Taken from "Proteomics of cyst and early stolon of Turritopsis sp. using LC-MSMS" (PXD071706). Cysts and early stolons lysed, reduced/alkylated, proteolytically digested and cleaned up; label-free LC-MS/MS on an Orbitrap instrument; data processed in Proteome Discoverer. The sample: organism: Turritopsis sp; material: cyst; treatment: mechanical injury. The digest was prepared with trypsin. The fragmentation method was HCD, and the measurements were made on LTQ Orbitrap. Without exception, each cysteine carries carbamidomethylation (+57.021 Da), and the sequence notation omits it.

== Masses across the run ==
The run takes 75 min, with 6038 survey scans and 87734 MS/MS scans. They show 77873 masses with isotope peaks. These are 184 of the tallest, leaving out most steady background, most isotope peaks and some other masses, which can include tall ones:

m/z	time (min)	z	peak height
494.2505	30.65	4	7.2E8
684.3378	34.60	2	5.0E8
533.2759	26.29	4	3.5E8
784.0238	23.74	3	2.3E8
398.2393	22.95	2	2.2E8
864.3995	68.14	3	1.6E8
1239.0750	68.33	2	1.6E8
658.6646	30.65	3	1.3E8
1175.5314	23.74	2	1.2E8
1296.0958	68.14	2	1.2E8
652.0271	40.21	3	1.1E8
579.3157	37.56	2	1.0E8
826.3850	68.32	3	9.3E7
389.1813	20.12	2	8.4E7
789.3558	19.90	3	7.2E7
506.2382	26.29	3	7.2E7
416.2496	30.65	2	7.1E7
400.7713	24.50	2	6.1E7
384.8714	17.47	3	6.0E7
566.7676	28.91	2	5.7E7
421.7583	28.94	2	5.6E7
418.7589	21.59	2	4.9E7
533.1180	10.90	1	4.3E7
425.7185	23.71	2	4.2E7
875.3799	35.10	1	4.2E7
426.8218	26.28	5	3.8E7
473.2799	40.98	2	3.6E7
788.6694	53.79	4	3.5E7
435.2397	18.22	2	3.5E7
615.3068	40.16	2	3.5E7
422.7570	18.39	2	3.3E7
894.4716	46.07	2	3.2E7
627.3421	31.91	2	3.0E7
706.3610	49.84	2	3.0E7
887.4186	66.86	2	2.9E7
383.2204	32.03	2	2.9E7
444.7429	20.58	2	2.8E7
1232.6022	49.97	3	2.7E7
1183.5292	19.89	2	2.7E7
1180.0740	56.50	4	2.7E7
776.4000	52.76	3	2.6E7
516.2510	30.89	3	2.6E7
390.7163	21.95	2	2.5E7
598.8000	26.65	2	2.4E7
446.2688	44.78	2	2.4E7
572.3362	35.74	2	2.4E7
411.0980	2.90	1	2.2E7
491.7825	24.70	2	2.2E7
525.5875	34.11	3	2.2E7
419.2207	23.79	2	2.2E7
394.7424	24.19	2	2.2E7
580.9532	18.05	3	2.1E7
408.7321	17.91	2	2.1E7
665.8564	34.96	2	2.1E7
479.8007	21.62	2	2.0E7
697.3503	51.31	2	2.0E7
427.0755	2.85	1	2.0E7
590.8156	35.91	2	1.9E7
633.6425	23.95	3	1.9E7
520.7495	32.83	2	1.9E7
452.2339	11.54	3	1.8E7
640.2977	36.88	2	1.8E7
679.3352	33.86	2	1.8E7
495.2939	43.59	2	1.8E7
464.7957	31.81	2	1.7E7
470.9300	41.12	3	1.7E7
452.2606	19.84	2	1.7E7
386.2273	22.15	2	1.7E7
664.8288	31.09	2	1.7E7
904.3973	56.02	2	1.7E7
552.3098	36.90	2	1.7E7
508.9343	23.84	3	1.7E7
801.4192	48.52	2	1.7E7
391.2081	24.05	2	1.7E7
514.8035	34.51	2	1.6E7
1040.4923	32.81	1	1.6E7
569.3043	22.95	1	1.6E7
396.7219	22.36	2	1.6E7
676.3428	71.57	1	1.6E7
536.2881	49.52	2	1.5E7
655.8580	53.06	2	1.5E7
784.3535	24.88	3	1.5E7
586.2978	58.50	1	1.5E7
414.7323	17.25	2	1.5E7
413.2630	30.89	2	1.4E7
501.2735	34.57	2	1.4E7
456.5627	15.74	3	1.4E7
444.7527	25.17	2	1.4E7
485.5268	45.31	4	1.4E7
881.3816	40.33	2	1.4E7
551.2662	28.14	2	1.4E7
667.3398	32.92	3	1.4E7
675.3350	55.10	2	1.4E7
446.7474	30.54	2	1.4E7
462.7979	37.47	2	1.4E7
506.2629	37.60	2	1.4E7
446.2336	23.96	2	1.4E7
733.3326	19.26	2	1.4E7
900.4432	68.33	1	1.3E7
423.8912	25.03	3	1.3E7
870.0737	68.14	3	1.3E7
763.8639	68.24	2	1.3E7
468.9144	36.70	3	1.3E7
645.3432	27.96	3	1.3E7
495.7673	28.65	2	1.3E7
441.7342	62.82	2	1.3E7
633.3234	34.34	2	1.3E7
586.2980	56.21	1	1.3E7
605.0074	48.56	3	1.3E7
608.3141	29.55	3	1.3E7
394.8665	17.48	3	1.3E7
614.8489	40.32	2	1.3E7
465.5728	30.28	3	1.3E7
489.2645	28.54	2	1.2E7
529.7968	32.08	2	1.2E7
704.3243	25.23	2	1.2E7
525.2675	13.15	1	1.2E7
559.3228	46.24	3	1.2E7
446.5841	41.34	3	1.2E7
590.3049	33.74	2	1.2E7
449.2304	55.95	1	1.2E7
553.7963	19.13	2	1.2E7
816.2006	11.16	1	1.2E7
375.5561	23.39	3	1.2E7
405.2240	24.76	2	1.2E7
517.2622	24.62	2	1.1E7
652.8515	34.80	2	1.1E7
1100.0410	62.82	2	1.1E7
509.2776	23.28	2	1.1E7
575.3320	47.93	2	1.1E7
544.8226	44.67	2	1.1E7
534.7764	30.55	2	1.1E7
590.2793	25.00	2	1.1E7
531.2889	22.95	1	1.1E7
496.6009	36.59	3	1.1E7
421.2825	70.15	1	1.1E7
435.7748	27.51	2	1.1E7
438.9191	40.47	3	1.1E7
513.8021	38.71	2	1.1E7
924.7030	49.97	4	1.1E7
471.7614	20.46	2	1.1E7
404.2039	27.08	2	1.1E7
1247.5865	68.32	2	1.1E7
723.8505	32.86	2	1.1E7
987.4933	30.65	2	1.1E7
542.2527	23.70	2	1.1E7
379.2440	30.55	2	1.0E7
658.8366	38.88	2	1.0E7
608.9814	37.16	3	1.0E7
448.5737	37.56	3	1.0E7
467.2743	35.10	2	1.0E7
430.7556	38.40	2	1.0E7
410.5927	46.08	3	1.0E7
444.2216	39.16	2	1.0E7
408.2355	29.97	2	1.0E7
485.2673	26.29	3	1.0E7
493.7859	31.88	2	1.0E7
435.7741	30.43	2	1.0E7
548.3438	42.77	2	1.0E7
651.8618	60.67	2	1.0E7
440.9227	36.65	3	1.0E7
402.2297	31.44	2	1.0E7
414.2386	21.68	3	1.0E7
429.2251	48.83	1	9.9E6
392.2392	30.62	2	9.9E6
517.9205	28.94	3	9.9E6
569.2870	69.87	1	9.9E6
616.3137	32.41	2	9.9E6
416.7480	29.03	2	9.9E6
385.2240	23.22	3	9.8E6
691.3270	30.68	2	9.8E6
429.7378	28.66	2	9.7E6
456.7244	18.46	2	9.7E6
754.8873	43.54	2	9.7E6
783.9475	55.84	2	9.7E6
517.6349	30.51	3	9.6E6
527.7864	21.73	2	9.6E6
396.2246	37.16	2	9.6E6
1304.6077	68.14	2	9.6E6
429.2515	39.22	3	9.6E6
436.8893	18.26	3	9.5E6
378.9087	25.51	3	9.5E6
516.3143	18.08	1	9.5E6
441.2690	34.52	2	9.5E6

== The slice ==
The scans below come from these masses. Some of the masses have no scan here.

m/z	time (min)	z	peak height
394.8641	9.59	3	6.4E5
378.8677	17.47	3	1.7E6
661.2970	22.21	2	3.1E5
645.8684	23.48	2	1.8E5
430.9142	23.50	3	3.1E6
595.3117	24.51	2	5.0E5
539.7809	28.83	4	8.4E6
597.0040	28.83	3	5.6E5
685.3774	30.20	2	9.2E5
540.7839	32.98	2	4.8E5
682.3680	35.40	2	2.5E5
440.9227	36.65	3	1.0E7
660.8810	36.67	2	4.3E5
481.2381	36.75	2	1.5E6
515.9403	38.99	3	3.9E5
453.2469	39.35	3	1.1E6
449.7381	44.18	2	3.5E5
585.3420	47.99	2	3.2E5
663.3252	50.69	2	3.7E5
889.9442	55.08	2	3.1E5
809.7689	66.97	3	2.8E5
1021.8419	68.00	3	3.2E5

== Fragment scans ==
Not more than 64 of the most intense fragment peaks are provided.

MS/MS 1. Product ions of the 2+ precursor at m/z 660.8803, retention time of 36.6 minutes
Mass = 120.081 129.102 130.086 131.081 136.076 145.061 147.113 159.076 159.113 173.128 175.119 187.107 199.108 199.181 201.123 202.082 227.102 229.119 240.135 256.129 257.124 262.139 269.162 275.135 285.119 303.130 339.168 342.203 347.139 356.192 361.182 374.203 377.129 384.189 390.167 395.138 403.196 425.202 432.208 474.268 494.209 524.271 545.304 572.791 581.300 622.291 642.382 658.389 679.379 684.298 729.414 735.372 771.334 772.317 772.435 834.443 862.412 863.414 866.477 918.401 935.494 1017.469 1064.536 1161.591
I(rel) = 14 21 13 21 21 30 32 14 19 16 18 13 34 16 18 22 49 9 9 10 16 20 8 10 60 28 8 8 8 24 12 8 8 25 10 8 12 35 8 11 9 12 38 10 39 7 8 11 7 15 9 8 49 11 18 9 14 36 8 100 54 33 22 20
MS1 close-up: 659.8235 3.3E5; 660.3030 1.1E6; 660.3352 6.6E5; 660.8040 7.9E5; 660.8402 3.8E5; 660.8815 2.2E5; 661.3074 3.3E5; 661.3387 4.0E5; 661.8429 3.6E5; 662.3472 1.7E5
Interpreted peaks: 129.10 is y1-H2O, 130.09 is y1-NH3, 147.11 is y1, 199.18 is a2, 342.20 is b3, 642.38 is y6, 679.38 is b6, 729.41 is y7, 866.48 is y8
Proposed peptide: LIDLHSPAEVVK
Estimated confidence: fairly confident, 90%
Looks chimeric with: GTPEYNIALGER (2+, m/z 660.33): 159.08 is b2, 175.12 is y1, 256.13 is b3, 361.18 is y3, 474.27 is y4, 545.30 is y5, 658.39 is y6, 772.44 is y7, 935.49 is y8, 1064.54 is y9, 1161.59 is y10

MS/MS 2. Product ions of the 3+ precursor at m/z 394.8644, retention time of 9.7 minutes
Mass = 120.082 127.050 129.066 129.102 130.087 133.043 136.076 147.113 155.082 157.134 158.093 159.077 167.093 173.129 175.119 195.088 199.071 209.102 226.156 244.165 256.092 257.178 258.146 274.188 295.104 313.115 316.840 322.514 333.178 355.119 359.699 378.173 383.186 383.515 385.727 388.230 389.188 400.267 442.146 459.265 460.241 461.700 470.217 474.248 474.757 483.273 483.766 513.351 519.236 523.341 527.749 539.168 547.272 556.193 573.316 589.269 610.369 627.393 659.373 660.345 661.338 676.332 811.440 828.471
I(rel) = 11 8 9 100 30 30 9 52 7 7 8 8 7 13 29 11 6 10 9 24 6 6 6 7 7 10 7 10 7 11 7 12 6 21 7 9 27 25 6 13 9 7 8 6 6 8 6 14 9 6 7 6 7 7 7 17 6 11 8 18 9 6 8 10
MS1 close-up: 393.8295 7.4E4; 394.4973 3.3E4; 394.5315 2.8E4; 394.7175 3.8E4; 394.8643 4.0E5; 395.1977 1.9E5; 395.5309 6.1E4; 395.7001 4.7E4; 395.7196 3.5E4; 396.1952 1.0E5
Interpreted peaks: 129.10 is y1-H2O, 130.09 is y1-NH3, 133.04 is a1, 147.11 is y1, 226.16 is y2-H2O, 244.17 is y2, 257.18 is y4^2, 322.51 is y8^3, 355.12 is b3, 389.19 is prec-NH3^3, 400.27 is y3, 442.15 is b4, 461.70 is b8-NH3^2, 470.22 is b8^2, 474.76 is y8-NH3^2, 483.27 is y8^2, 513.35 is y4, 539.17 is b5-NH3, 556.19 is b5, 610.37 is y5-NH3, 627.39 is y5, 811.44 is y7-NH3, 828.47 is y7
Proposed peptide: CGHSNNLRPK
Estimated confidence: confident, 99%

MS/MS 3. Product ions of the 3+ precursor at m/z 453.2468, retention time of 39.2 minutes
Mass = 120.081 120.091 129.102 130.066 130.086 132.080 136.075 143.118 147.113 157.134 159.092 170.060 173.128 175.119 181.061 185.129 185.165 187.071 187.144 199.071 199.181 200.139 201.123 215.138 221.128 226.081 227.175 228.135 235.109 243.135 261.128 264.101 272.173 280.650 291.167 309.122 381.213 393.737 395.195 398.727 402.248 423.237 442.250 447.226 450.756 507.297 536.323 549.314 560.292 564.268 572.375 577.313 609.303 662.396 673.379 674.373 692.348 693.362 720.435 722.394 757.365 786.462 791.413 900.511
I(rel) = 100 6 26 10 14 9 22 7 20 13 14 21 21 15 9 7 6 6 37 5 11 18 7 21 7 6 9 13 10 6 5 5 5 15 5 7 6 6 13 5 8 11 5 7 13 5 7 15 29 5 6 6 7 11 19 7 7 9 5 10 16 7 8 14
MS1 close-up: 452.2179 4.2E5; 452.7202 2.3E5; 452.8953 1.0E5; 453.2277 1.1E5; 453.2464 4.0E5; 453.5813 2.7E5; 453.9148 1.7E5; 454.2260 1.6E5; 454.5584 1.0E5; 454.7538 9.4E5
Interpreted peaks: 120.08 is Imm-F, 175.12 is y1, 226.08 is b2-H2O, 280.65 is y4^2, 393.74 is y6^2, 423.24 is y3, 442.25 is y7-NH3^2, 450.76 is y7^2, 507.30 is y8^2, 549.31 is y9-NH3^2, 560.29 is y4, 673.38 is y5, 786.46 is y6, 900.51 is y7
Proposed peptide: ENTINLIHTFR
Estimated confidence: confident, 99%

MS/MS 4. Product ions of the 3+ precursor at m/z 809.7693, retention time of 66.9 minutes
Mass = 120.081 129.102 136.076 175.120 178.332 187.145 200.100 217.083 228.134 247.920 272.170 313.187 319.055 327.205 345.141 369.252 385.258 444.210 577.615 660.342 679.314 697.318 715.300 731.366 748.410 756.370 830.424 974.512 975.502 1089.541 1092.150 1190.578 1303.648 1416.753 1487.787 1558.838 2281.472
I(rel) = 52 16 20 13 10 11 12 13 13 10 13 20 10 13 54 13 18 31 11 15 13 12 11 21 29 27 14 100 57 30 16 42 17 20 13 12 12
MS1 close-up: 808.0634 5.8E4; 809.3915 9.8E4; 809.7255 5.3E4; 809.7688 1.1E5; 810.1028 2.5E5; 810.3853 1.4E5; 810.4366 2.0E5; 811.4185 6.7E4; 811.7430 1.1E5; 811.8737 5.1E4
Interpreted peaks: no assignments
Proposed peptide: no peptide assigned

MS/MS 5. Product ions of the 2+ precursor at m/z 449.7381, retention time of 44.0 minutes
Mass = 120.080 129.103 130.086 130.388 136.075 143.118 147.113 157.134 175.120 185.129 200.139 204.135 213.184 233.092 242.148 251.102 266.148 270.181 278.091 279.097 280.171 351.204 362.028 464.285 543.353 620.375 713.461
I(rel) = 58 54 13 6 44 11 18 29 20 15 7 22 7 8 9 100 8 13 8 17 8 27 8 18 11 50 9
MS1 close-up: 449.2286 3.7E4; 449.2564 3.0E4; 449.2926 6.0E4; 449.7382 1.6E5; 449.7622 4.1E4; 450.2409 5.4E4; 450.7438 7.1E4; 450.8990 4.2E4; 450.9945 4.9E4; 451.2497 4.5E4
Interpreted peaks: 120.08 is Imm-F, 129.10 is y1-H2O, 130.09 is y1-NH3, 136.08 is Imm-Y, 147.11 is y1, 204.14 is y2, 251.10 is a2, 270.18 is internal-GVL, 279.10 is b2, 351.20 is y3, 464.29 is y4, 620.38 is y6
Proposed peptide: DYGVLFGK
Estimated confidence: confident, 98%

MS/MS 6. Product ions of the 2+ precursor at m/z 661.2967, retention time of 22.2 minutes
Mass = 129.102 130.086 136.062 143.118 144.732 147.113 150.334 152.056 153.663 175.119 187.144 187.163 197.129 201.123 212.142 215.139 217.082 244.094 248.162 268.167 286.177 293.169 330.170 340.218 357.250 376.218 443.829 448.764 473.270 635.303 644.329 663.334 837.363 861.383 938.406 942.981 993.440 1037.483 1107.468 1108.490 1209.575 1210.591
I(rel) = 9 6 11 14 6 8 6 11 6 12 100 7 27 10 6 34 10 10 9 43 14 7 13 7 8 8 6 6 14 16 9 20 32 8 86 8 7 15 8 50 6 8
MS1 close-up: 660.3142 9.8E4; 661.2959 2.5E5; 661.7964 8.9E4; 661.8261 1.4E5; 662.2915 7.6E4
Interpreted peaks: 129.10 is y1-H2O, 130.09 is y1-NH3, 147.11 is y1, 187.14 is a2, 197.13 is b2-H2O, 215.14 is b2, 248.16 is y2, 330.17 is b3, 376.22 is y3, 473.27 is y4, 861.38 is y7, 1107.47 is y9
Proposed peptide: TIDMCNNPQTK
Estimated confidence: confident, 99%

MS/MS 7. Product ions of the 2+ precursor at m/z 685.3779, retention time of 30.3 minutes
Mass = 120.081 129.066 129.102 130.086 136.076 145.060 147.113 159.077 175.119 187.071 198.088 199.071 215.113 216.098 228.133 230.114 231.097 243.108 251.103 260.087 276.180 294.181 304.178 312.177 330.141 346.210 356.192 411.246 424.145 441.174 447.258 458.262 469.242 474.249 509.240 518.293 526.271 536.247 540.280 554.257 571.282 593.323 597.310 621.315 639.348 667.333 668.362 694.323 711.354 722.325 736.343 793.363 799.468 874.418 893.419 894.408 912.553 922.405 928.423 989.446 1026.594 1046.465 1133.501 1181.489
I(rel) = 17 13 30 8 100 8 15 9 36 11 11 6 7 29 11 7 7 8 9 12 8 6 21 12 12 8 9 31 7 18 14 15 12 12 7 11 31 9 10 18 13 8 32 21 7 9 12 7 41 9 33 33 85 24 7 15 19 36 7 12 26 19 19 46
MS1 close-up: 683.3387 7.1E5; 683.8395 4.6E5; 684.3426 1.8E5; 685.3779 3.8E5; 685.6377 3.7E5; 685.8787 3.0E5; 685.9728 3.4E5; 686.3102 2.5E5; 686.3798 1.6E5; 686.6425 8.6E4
Interpreted peaks: 129.07 is b2, 129.10 is y1-H2O, 130.09 is y1-NH3, 147.11 is y1, 198.09 is b3-H2O, 216.10 is b3, 230.11 is internal-ATG, 330.14 is internal-SQN, 346.21 is y4, 356.19 is internal-QNI, 441.17 is b5-NH3, 447.26 is y5, 469.24 is internal-PAATGA, 518.29 is y6, 554.26 is b6-NH3, 571.28 is b6, 799.47 is y9, 912.55 is y10, 1026.59 is y11
Proposed peptide: GASQNIIPAATGAAK
Estimated confidence: confident, 99%

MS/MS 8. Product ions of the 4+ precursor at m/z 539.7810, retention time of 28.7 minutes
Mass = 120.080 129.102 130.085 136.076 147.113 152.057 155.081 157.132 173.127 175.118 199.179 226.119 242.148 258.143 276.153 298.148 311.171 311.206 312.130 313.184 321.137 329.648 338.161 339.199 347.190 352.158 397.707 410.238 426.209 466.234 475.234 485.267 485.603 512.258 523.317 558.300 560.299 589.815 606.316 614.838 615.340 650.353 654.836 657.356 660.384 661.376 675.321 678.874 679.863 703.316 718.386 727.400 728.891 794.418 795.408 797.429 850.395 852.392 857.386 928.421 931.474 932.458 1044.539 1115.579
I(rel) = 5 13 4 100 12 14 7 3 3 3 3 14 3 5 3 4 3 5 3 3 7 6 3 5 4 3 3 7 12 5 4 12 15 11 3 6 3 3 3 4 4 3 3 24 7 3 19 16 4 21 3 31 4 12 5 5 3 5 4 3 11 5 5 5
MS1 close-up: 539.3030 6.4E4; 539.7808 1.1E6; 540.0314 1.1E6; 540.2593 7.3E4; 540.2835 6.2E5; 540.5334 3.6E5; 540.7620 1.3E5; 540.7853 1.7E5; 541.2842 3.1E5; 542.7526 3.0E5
Interpreted peaks: 129.10 is y1-H2O, 130.09 is y1-NH3, 136.08 is Imm-Y, 147.11 is y1, 155.08 is internal-PG, 226.12 is internal-PGA, 242.15 is internal-GAI, 258.14 is y2-H2O, 276.15 is y2, 298.15 is b2, 311.17 is internal-PNV, 313.18 is internal-GAIA, 339.20 is internal-PGAI, 347.19 is y3, 352.16 is b5^2, 397.71 is y7^2, 410.24 is y11^3, 426.21 is b3, 466.23 is y8^2, 485.27 is y14^3, 485.60 is y14^3 M+1, 512.26 is b9-H2O^2, 558.30 is y10^2, 560.30 is y5, 606.32 is y11-NH3^2, 614.84 is y11^2, 615.34 is y11^2 M+1, 650.35 is y12^2, 657.36 is y6, 675.32 is a5, 678.87 is y13^2, 703.32 is b5, 718.39 is y14-H2O^2, 727.40 is y14^2, 794.42 is y7, 857.39 is b7, 928.42 is b8, 931.47 is y8, 932.46 is b17-NH3^2, 1044.54 is y9, 1115.58 is y10
Proposed peptide: [Delta:H(2)C(2)]-RDQNYPGAIAIHHPNVAEK
Estimated confidence: leaning, 80%
Lower-ranked matches: something unlisted (doubtful, 20%)

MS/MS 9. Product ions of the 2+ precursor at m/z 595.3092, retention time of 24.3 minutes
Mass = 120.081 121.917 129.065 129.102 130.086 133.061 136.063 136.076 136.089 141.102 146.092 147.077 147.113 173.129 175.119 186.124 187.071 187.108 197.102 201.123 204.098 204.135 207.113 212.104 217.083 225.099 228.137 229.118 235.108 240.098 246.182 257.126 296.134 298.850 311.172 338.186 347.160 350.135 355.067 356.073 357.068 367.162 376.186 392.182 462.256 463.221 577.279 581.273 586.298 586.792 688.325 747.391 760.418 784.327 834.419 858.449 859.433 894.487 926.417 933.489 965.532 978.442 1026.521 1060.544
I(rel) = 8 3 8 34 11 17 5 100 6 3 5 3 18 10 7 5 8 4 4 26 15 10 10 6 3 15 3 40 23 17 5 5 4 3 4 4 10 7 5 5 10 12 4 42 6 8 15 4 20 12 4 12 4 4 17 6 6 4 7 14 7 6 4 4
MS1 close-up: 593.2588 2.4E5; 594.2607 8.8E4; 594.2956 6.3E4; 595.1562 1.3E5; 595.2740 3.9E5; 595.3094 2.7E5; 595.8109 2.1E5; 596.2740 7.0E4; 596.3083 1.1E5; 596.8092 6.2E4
Interpreted peaks: 129.10 is y1-H2O, 130.09 is y1-NH3, 147.11 is y1, 240.10 is b2-NH3, 246.18 is y2, 257.13 is b2, 338.19 is b3-H2O, 462.26 is y4, 577.28 is y5, 586.30 is prec-H2O^2, 586.79 is prec-NH3^2, 747.39 is y7, 834.42 is y8, 926.42 is b9-H2O, 933.49 is y9
Proposed peptide: QQVSGIDSEVK
Estimated confidence: confident, 99%

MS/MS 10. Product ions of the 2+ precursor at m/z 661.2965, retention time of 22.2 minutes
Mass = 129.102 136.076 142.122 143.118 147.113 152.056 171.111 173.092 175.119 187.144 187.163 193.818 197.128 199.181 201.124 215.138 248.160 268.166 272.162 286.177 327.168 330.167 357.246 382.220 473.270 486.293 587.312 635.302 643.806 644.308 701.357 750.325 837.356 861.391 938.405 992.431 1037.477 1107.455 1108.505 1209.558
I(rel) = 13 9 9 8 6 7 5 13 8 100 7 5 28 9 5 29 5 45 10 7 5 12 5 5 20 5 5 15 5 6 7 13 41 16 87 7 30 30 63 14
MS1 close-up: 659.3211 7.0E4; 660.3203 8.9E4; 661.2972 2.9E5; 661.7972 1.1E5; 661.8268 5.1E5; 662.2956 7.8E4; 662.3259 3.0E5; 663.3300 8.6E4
Same precursor as scan 6 and at about the same time. The peaks in common include that scan's b2, b3, y1, y2, y4, y7 and y9.
Interpreted peaks: 129.10 is y1-H2O, 147.11 is y1, 187.14 is a2, 197.13 is b2-H2O, 215.14 is b2, 248.16 is y2, 327.17 is internal-PQT, 330.17 is b3, 473.27 is y4, 587.31 is y5, 701.36 is y6, 861.39 is y7, 992.43 is y8, 1107.46 is y9
Proposed peptide: TIDMCNNPQTK
Estimated confidence: confident, 99%

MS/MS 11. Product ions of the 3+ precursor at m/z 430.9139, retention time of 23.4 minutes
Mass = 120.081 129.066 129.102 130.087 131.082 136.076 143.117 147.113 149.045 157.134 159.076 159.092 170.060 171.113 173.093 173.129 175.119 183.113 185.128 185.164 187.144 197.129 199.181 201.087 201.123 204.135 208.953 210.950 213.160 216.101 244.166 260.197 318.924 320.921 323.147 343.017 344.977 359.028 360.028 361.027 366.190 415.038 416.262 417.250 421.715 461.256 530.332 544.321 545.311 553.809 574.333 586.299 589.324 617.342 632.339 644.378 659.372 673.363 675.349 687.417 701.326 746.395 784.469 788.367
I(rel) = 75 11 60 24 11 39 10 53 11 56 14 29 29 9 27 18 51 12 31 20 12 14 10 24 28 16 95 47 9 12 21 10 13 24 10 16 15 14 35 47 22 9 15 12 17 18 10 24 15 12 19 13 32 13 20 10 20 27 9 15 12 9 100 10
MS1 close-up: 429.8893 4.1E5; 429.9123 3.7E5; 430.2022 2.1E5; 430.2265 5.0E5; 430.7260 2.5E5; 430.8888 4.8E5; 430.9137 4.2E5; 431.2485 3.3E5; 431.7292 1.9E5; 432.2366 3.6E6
Interpreted peaks: 157.13 is a2, 175.12 is y1, 185.13 is b2, 323.15 is internal-ANH, 553.81 is y10^2, 574.33 is y5, 589.32 is y11^2, 687.42 is y6, 784.47 is y7
Proposed peptide: LAANHPLLTGQR
Estimated confidence: confident, 99%

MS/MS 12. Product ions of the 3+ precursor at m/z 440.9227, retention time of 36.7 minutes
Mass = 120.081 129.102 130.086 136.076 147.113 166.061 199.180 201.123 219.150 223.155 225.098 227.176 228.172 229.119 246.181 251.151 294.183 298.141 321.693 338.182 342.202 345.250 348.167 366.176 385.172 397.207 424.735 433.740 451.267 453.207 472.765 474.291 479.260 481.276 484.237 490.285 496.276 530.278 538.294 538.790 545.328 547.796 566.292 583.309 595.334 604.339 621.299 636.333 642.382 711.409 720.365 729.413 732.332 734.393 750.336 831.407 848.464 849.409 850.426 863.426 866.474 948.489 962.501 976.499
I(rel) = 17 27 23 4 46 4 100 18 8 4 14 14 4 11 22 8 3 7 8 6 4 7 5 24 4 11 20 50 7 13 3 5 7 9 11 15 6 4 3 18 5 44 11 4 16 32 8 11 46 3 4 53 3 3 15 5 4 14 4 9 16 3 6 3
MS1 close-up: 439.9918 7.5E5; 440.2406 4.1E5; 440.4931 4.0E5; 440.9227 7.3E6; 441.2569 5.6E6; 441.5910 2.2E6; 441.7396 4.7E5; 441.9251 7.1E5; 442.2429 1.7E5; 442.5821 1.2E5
The same neutral mass as scan 1, at another charge and at about the same time. Shared peaks include that scan's b3, y1, y6, y7 and y8.
Interpreted peaks: 129.10 is y1-H2O, 130.09 is y1-NH3, 147.11 is y1, 199.18 is a2, 201.12 is internal-ID-CO, 223.16 is internal-LH-CO, 225.10 is internal-HS, 227.18 is b2, 228.17 is y2-H2O, 229.12 is internal-ID, 246.18 is y2, 251.15 is internal-LH, 298.14 is internal-PAE, 321.69 is y6^2, 338.18 is internal-LHS, 342.20 is b3, 345.25 is y3, 366.18 is internal-DLH, 385.17 is internal-SPAE, 397.21 is internal-PAEV, 424.74 is y8-H2O^2, 433.74 is y8^2, 453.21 is internal-DLHS, 474.29 is y4, 479.26 is internal-IDLH, 481.28 is y9-H2O^2, 490.29 is y9^2, 496.28 is internal-PAEVV, 538.29 is b10^2, 538.79 is y10-H2O^2, 545.33 is y5, 547.80 is y10^2, 595.33 is y11-H2O^2, 604.34 is y11^2, 642.38 is y6, 711.41 is y7-H2O, 729.41 is y7, 848.46 is y8-H2O, 866.47 is y8, 976.50 is b9
Proposed peptide: LIDLHSPAEVVK
Estimated confidence: confident, 99%

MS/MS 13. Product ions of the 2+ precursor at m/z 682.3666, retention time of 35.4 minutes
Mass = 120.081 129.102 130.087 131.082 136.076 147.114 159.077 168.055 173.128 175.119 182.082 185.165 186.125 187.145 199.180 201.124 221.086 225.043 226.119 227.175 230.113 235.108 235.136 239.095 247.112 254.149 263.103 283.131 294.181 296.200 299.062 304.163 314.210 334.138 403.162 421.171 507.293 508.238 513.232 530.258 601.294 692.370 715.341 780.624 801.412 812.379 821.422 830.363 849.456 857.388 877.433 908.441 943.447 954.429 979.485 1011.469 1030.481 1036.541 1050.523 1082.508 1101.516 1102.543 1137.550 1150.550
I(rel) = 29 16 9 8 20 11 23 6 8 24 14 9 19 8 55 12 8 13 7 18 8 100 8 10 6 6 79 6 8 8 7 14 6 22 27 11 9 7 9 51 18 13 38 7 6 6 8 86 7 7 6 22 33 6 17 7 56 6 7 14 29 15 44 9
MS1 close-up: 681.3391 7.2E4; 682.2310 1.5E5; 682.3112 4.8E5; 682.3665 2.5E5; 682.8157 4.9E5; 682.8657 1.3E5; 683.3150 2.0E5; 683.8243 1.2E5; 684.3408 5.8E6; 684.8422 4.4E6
Interpreted peaks: 120.08 is Imm-F, 129.10 is y1-H2O, 130.09 is y1-NH3, 147.11 is y1, 199.18 is a2, 227.18 is b2, 230.11 is internal-SAA, 294.18 is y2, 296.20 is b3-H2O, 314.21 is b3, 507.29 is y4, 692.37 is y7, 821.42 is y8, 908.44 is y9, 979.49 is y10, 1050.52 is y11, 1137.55 is y12
Proposed peptide: IISAASEGGANVFK
Estimated confidence: confident, 99%
Looks chimeric with: DFASIDNAPEER (2+, m/z 682.31): 175.12 is y1, 263.10 is b2, 304.16 is y2, 334.14 is b3, 421.17 is b4, 530.26 is y4, 601.29 is y5, 715.34 is y6, 830.36 is y7, 943.45 is y8, 1030.48 is y9, 1101.52 is y10

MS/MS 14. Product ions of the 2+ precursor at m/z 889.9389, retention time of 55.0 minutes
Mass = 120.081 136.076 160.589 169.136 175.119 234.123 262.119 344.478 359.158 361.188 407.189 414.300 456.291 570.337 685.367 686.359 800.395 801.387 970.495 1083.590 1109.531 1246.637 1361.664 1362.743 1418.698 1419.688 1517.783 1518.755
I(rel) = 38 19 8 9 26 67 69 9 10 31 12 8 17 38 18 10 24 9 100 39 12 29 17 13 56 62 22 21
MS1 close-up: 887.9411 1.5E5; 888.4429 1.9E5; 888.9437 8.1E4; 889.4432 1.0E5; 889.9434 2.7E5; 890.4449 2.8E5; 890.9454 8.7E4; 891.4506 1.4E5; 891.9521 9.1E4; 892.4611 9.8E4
Interpreted peaks: 120.08 is Imm-F, 136.08 is Imm-Y, 175.12 is y1, 234.12 is a2, 262.12 is b2, 361.19 is b3, 456.29 is y4, 570.34 is y5, 685.37 is y6, 800.40 is y7, 970.50 is y9, 1083.59 is y10, 1246.64 is y11, 1361.66 is y12, 1418.70 is y13, 1517.78 is y14
Proposed peptide: NFVGDYIGLDDNPALR
Estimated confidence: confident, 99%

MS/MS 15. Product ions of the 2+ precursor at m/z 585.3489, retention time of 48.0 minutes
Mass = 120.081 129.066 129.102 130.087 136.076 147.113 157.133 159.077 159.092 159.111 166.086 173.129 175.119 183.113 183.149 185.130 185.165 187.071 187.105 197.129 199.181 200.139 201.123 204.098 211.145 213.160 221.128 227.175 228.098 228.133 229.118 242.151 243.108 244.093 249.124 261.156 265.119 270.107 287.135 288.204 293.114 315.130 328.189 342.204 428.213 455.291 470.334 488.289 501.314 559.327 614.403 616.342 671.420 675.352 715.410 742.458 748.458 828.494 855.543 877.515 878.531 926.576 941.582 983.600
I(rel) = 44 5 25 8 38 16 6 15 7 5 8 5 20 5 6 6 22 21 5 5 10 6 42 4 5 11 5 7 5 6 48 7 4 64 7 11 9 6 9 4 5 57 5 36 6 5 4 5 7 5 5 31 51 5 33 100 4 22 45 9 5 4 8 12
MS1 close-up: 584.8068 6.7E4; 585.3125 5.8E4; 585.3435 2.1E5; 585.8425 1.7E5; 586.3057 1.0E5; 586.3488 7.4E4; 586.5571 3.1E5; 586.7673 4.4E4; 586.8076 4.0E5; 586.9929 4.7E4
Interpreted peaks: 129.10 is y1-H2O, 130.09 is y1-NH3, 147.11 is y1, 201.12 is a2, 228.13 is internal-VGA, 229.12 is b2, 243.11 is internal-GAN, 261.16 is y2, 342.20 is b3, 455.29 is b4, 488.29 is y4, 559.33 is y5, 616.34 is y6, 715.41 is y7, 828.49 is y8, 941.58 is y9
Proposed peptide: DLLLVGANLNK
Estimated confidence: confident, 99%

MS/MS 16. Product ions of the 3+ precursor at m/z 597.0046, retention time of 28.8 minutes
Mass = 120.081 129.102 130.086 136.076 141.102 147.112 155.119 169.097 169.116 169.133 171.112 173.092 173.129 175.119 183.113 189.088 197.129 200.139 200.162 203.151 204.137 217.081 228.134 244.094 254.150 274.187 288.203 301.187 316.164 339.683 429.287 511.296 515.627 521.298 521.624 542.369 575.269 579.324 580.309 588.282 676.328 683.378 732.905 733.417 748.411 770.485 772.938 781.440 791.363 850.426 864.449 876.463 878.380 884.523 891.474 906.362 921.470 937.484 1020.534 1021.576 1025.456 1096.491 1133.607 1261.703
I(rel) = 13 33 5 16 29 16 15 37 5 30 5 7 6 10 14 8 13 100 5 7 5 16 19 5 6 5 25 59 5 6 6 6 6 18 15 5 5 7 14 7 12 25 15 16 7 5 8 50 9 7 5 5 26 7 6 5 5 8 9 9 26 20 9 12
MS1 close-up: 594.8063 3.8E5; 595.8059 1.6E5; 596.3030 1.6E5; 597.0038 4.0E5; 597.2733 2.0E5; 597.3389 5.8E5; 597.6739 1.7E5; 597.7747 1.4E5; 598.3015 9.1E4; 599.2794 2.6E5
Interpreted peaks: 129.10 is y1-H2O, 130.09 is y1-NH3, 147.11 is y1, 200.14 is a2, 204.14 is y2, 228.13 is b2, 254.15 is internal-PVG, 301.19 is y3, 429.29 is y4, 511.30 is y9^2, 521.30 is y15^3, 542.37 is y5, 683.38 is y13^2, 732.91 is y14^2, 770.49 is y7, 772.94 is y15-NH3^2, 781.44 is y15^2, 884.52 is y8, 1021.58 is y9
Proposed peptide: NIPVGSTVHNVELKPGK
Estimated confidence: confident, 99%

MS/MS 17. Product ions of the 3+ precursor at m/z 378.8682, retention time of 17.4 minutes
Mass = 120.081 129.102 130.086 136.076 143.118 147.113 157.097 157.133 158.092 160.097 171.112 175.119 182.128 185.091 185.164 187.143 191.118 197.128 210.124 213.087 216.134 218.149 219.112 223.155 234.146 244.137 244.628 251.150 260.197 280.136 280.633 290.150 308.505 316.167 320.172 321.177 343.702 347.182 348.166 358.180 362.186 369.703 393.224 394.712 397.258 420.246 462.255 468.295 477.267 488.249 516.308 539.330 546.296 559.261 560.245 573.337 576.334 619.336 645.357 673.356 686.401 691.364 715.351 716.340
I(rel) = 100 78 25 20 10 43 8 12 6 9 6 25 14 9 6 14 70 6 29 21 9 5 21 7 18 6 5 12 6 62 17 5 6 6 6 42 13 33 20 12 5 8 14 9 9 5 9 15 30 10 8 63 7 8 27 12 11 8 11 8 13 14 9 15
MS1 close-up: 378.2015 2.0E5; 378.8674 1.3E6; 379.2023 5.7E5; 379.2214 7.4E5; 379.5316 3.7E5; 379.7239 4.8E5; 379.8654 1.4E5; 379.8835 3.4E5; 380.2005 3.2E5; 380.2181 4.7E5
Interpreted peaks: no assignments
Proposed peptide: unknown

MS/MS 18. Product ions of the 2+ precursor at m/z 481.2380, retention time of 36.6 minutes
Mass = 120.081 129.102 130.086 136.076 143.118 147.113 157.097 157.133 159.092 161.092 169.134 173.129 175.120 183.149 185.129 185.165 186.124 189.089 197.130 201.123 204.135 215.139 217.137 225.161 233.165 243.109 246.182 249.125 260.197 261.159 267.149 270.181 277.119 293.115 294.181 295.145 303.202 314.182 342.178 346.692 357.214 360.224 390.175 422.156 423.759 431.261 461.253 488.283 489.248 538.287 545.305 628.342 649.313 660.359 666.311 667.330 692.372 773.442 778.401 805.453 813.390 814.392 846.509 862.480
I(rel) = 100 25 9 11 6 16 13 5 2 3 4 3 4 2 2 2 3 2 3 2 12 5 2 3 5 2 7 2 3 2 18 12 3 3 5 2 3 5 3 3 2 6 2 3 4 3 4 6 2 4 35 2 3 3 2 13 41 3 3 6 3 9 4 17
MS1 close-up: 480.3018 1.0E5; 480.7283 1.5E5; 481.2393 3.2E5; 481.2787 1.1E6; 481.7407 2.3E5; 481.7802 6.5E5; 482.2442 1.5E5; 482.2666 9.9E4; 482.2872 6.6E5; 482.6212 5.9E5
Interpreted peaks: 120.08 is Imm-F, 129.10 is y1-H2O, 130.09 is y1-NH3, 136.08 is Imm-Y, 147.11 is y1, 246.18 is y2, 267.15 is a2, 295.15 is b2, 357.21 is y3-H2O, 422.16 is internal-EYE, 538.29 is y4, 667.33 is y5, 814.39 is y6
Proposed peptide: FFEYEVK
Estimated confidence: leaning, 80%
Lower-ranked matches: something unlisted (doubtful, 20%)

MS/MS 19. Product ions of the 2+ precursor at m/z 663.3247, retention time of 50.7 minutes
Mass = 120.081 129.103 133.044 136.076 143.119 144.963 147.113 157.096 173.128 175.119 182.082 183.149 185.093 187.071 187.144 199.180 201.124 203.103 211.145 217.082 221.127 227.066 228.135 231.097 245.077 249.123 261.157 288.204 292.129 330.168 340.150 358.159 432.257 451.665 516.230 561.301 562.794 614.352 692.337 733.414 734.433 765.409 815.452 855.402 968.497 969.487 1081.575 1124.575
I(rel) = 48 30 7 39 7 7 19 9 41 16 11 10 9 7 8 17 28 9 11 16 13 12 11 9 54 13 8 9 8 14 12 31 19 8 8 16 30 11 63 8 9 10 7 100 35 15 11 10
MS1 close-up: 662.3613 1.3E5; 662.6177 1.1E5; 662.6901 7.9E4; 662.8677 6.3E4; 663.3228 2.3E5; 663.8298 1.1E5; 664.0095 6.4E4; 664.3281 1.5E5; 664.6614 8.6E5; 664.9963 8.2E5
Interpreted peaks: 136.08 is Imm-Y, 175.12 is y1, 217.08 is a2, 227.07 is b2-H2O, 245.08 is b2, 330.17 is a3, 340.15 is b3-H2O, 358.16 is b3, 432.26 is y4, 561.30 is y5, 692.34 is y6, 855.40 is y7, 968.50 is y8, 1081.58 is y9
Proposed peptide: EDLLYMELGSR
Estimated confidence: confident, 99%

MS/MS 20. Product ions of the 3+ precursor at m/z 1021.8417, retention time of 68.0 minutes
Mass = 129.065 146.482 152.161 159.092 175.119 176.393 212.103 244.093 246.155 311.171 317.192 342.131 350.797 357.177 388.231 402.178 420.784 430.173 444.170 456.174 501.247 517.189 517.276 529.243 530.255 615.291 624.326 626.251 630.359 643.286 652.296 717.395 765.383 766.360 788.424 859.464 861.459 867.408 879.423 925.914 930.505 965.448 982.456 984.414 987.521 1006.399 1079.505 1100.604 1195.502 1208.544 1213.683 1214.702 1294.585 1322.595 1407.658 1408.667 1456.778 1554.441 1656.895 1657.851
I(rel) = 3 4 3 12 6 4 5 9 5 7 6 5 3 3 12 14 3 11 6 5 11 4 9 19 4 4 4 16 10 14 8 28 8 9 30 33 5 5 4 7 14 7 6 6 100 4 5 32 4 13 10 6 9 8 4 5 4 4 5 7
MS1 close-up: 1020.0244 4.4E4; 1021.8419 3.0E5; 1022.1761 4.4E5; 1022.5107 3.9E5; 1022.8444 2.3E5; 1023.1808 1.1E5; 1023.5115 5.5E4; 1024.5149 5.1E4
Interpreted peaks: 129.07 is b2, 159.09 is Imm-W, 175.12 is y1, 212.10 is internal-NP, 244.09 is b3, 246.16 is y2, 311.17 is internal-VNP, 317.19 is y3, 342.13 is internal-PED, 357.18 is internal-NEL, 388.23 is y4, 402.18 is a4, 430.17 is b4, 444.17 is internal-AENE, 456.17 is internal-NPED, 501.25 is a5, 517.28 is y5, 529.24 is b5, 615.29 is a6, 626.25 is b6-NH3, 630.36 is y6, 643.29 is b6, 652.30 is internal-PEDPNV, 717.40 is y7, 788.42 is y8, 859.46 is y9, 930.51 is y10, 984.41 is b9, 987.52 is y11, 1100.60 is y12, 1195.50 is b11, 1213.68 is y13, 1294.59 is b12, 1407.66 is b13, 1408.67 is b13 M+1, 1456.78 is y15
Proposed peptide: GADWVNPEDPNVIAENELLGAAASIEAAAR
Estimated confidence: confident, 99%

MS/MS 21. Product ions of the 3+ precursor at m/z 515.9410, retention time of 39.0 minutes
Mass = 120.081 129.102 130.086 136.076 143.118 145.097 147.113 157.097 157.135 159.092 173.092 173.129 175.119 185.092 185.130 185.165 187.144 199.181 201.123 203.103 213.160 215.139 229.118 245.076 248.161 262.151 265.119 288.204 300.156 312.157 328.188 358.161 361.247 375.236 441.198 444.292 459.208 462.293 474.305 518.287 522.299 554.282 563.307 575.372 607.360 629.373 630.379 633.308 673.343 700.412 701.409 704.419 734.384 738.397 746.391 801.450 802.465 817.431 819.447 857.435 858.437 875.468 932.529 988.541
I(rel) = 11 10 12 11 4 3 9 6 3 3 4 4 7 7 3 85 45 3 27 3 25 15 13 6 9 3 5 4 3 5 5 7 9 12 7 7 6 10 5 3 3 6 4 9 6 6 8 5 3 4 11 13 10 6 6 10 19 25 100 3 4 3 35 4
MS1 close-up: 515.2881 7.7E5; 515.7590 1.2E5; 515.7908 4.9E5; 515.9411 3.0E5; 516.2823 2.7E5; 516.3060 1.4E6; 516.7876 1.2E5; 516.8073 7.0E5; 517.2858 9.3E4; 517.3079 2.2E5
Interpreted peaks: 120.08 is Imm-F, 175.12 is y1, 185.09 is b2-H2O, 203.10 is b2, 262.15 is y2, 375.24 is y3, 474.31 is y4, 563.31 is y10^2, 858.44 is y8-NH3, 875.47 is y8, 988.54 is y9
Proposed peptide: TTFAHLDANTVLSR
Estimated confidence: fairly confident, 90%

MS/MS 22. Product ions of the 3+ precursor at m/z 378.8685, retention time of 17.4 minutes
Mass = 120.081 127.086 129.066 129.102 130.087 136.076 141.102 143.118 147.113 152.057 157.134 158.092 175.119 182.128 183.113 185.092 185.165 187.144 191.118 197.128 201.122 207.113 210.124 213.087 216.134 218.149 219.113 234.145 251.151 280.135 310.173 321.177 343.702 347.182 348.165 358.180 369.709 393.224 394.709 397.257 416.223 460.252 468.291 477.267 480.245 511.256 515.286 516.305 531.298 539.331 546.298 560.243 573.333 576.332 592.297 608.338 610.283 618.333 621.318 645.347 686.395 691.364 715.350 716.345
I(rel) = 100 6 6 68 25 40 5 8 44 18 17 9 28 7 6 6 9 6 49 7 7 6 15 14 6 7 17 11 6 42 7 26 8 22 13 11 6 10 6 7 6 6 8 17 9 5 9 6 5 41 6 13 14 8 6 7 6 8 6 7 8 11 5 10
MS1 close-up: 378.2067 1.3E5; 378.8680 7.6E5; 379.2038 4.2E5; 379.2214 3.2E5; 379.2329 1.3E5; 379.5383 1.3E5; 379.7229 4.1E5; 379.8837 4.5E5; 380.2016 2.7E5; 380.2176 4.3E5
Interpreted peaks: no assignments
Proposed peptide: unassigned

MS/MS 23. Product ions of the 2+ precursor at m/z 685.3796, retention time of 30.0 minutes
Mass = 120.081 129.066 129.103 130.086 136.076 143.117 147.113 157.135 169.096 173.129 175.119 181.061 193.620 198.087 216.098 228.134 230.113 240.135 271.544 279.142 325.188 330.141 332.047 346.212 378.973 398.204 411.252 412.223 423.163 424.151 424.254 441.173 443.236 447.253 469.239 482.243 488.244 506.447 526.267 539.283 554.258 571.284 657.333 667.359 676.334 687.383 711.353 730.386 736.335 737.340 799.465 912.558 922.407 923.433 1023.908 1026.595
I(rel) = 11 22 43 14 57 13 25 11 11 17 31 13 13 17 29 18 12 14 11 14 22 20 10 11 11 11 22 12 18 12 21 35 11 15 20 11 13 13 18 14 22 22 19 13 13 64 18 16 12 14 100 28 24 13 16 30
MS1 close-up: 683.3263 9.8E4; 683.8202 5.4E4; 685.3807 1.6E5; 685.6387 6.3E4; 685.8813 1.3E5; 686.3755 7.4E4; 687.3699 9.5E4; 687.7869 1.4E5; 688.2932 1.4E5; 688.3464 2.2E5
The same precursor as scan 7 and at about the same time. The peaks in common include scan 7's b3, b6, y1, y4, y5, y9, y10 and y11.
Interpreted peaks: 129.07 is b2, 129.10 is y1-H2O, 130.09 is y1-NH3, 147.11 is y1, 198.09 is b3-H2O, 216.10 is b3, 230.11 is internal-ATG, 240.14 is internal-PAA, 330.14 is internal-SQN, 346.21 is y4, 398.20 is internal-PAATG, 441.17 is b5-NH3, 447.25 is y5, 469.24 is internal-PAATGA, 554.26 is b6-NH3, 571.28 is b6, 799.47 is y9, 912.56 is y10, 1026.60 is y11
Proposed peptide: GASQNIIPAATGAAK
Estimated confidence: confident, 99%

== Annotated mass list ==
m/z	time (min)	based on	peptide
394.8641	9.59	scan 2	CGHSNNLRPK
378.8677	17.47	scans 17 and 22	not assigned
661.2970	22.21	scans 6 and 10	TIDMCNNPQTK
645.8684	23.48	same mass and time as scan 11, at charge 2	LAANHPLLTGQR
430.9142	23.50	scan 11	LAANHPLLTGQR
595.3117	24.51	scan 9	QQVSGIDSEVK
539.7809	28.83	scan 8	[Delta:H(2)C(2)]-RDQNYPGAIAIHHPNVAEK (uncertain)
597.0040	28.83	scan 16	NIPVGSTVHNVELKPGK
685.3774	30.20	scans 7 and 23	GASQNIIPAATGAAK
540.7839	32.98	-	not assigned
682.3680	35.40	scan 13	IISAASEGGANVFK
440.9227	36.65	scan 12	LIDLHSPAEVVK
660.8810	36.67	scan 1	LIDLHSPAEVVK
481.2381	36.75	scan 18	FFEYEVK (uncertain)
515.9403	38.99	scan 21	TTFAHLDANTVLSR
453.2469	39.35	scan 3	ENTINLIHTFR
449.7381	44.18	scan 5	DYGVLFGK
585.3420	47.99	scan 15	DLLLVGANLNK
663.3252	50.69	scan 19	EDLLYMELGSR
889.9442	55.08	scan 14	NFVGDYIGLDDNPALR
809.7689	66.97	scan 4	not assigned
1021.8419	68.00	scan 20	GADWVNPEDPNVIAENELLGAAASIEAAAR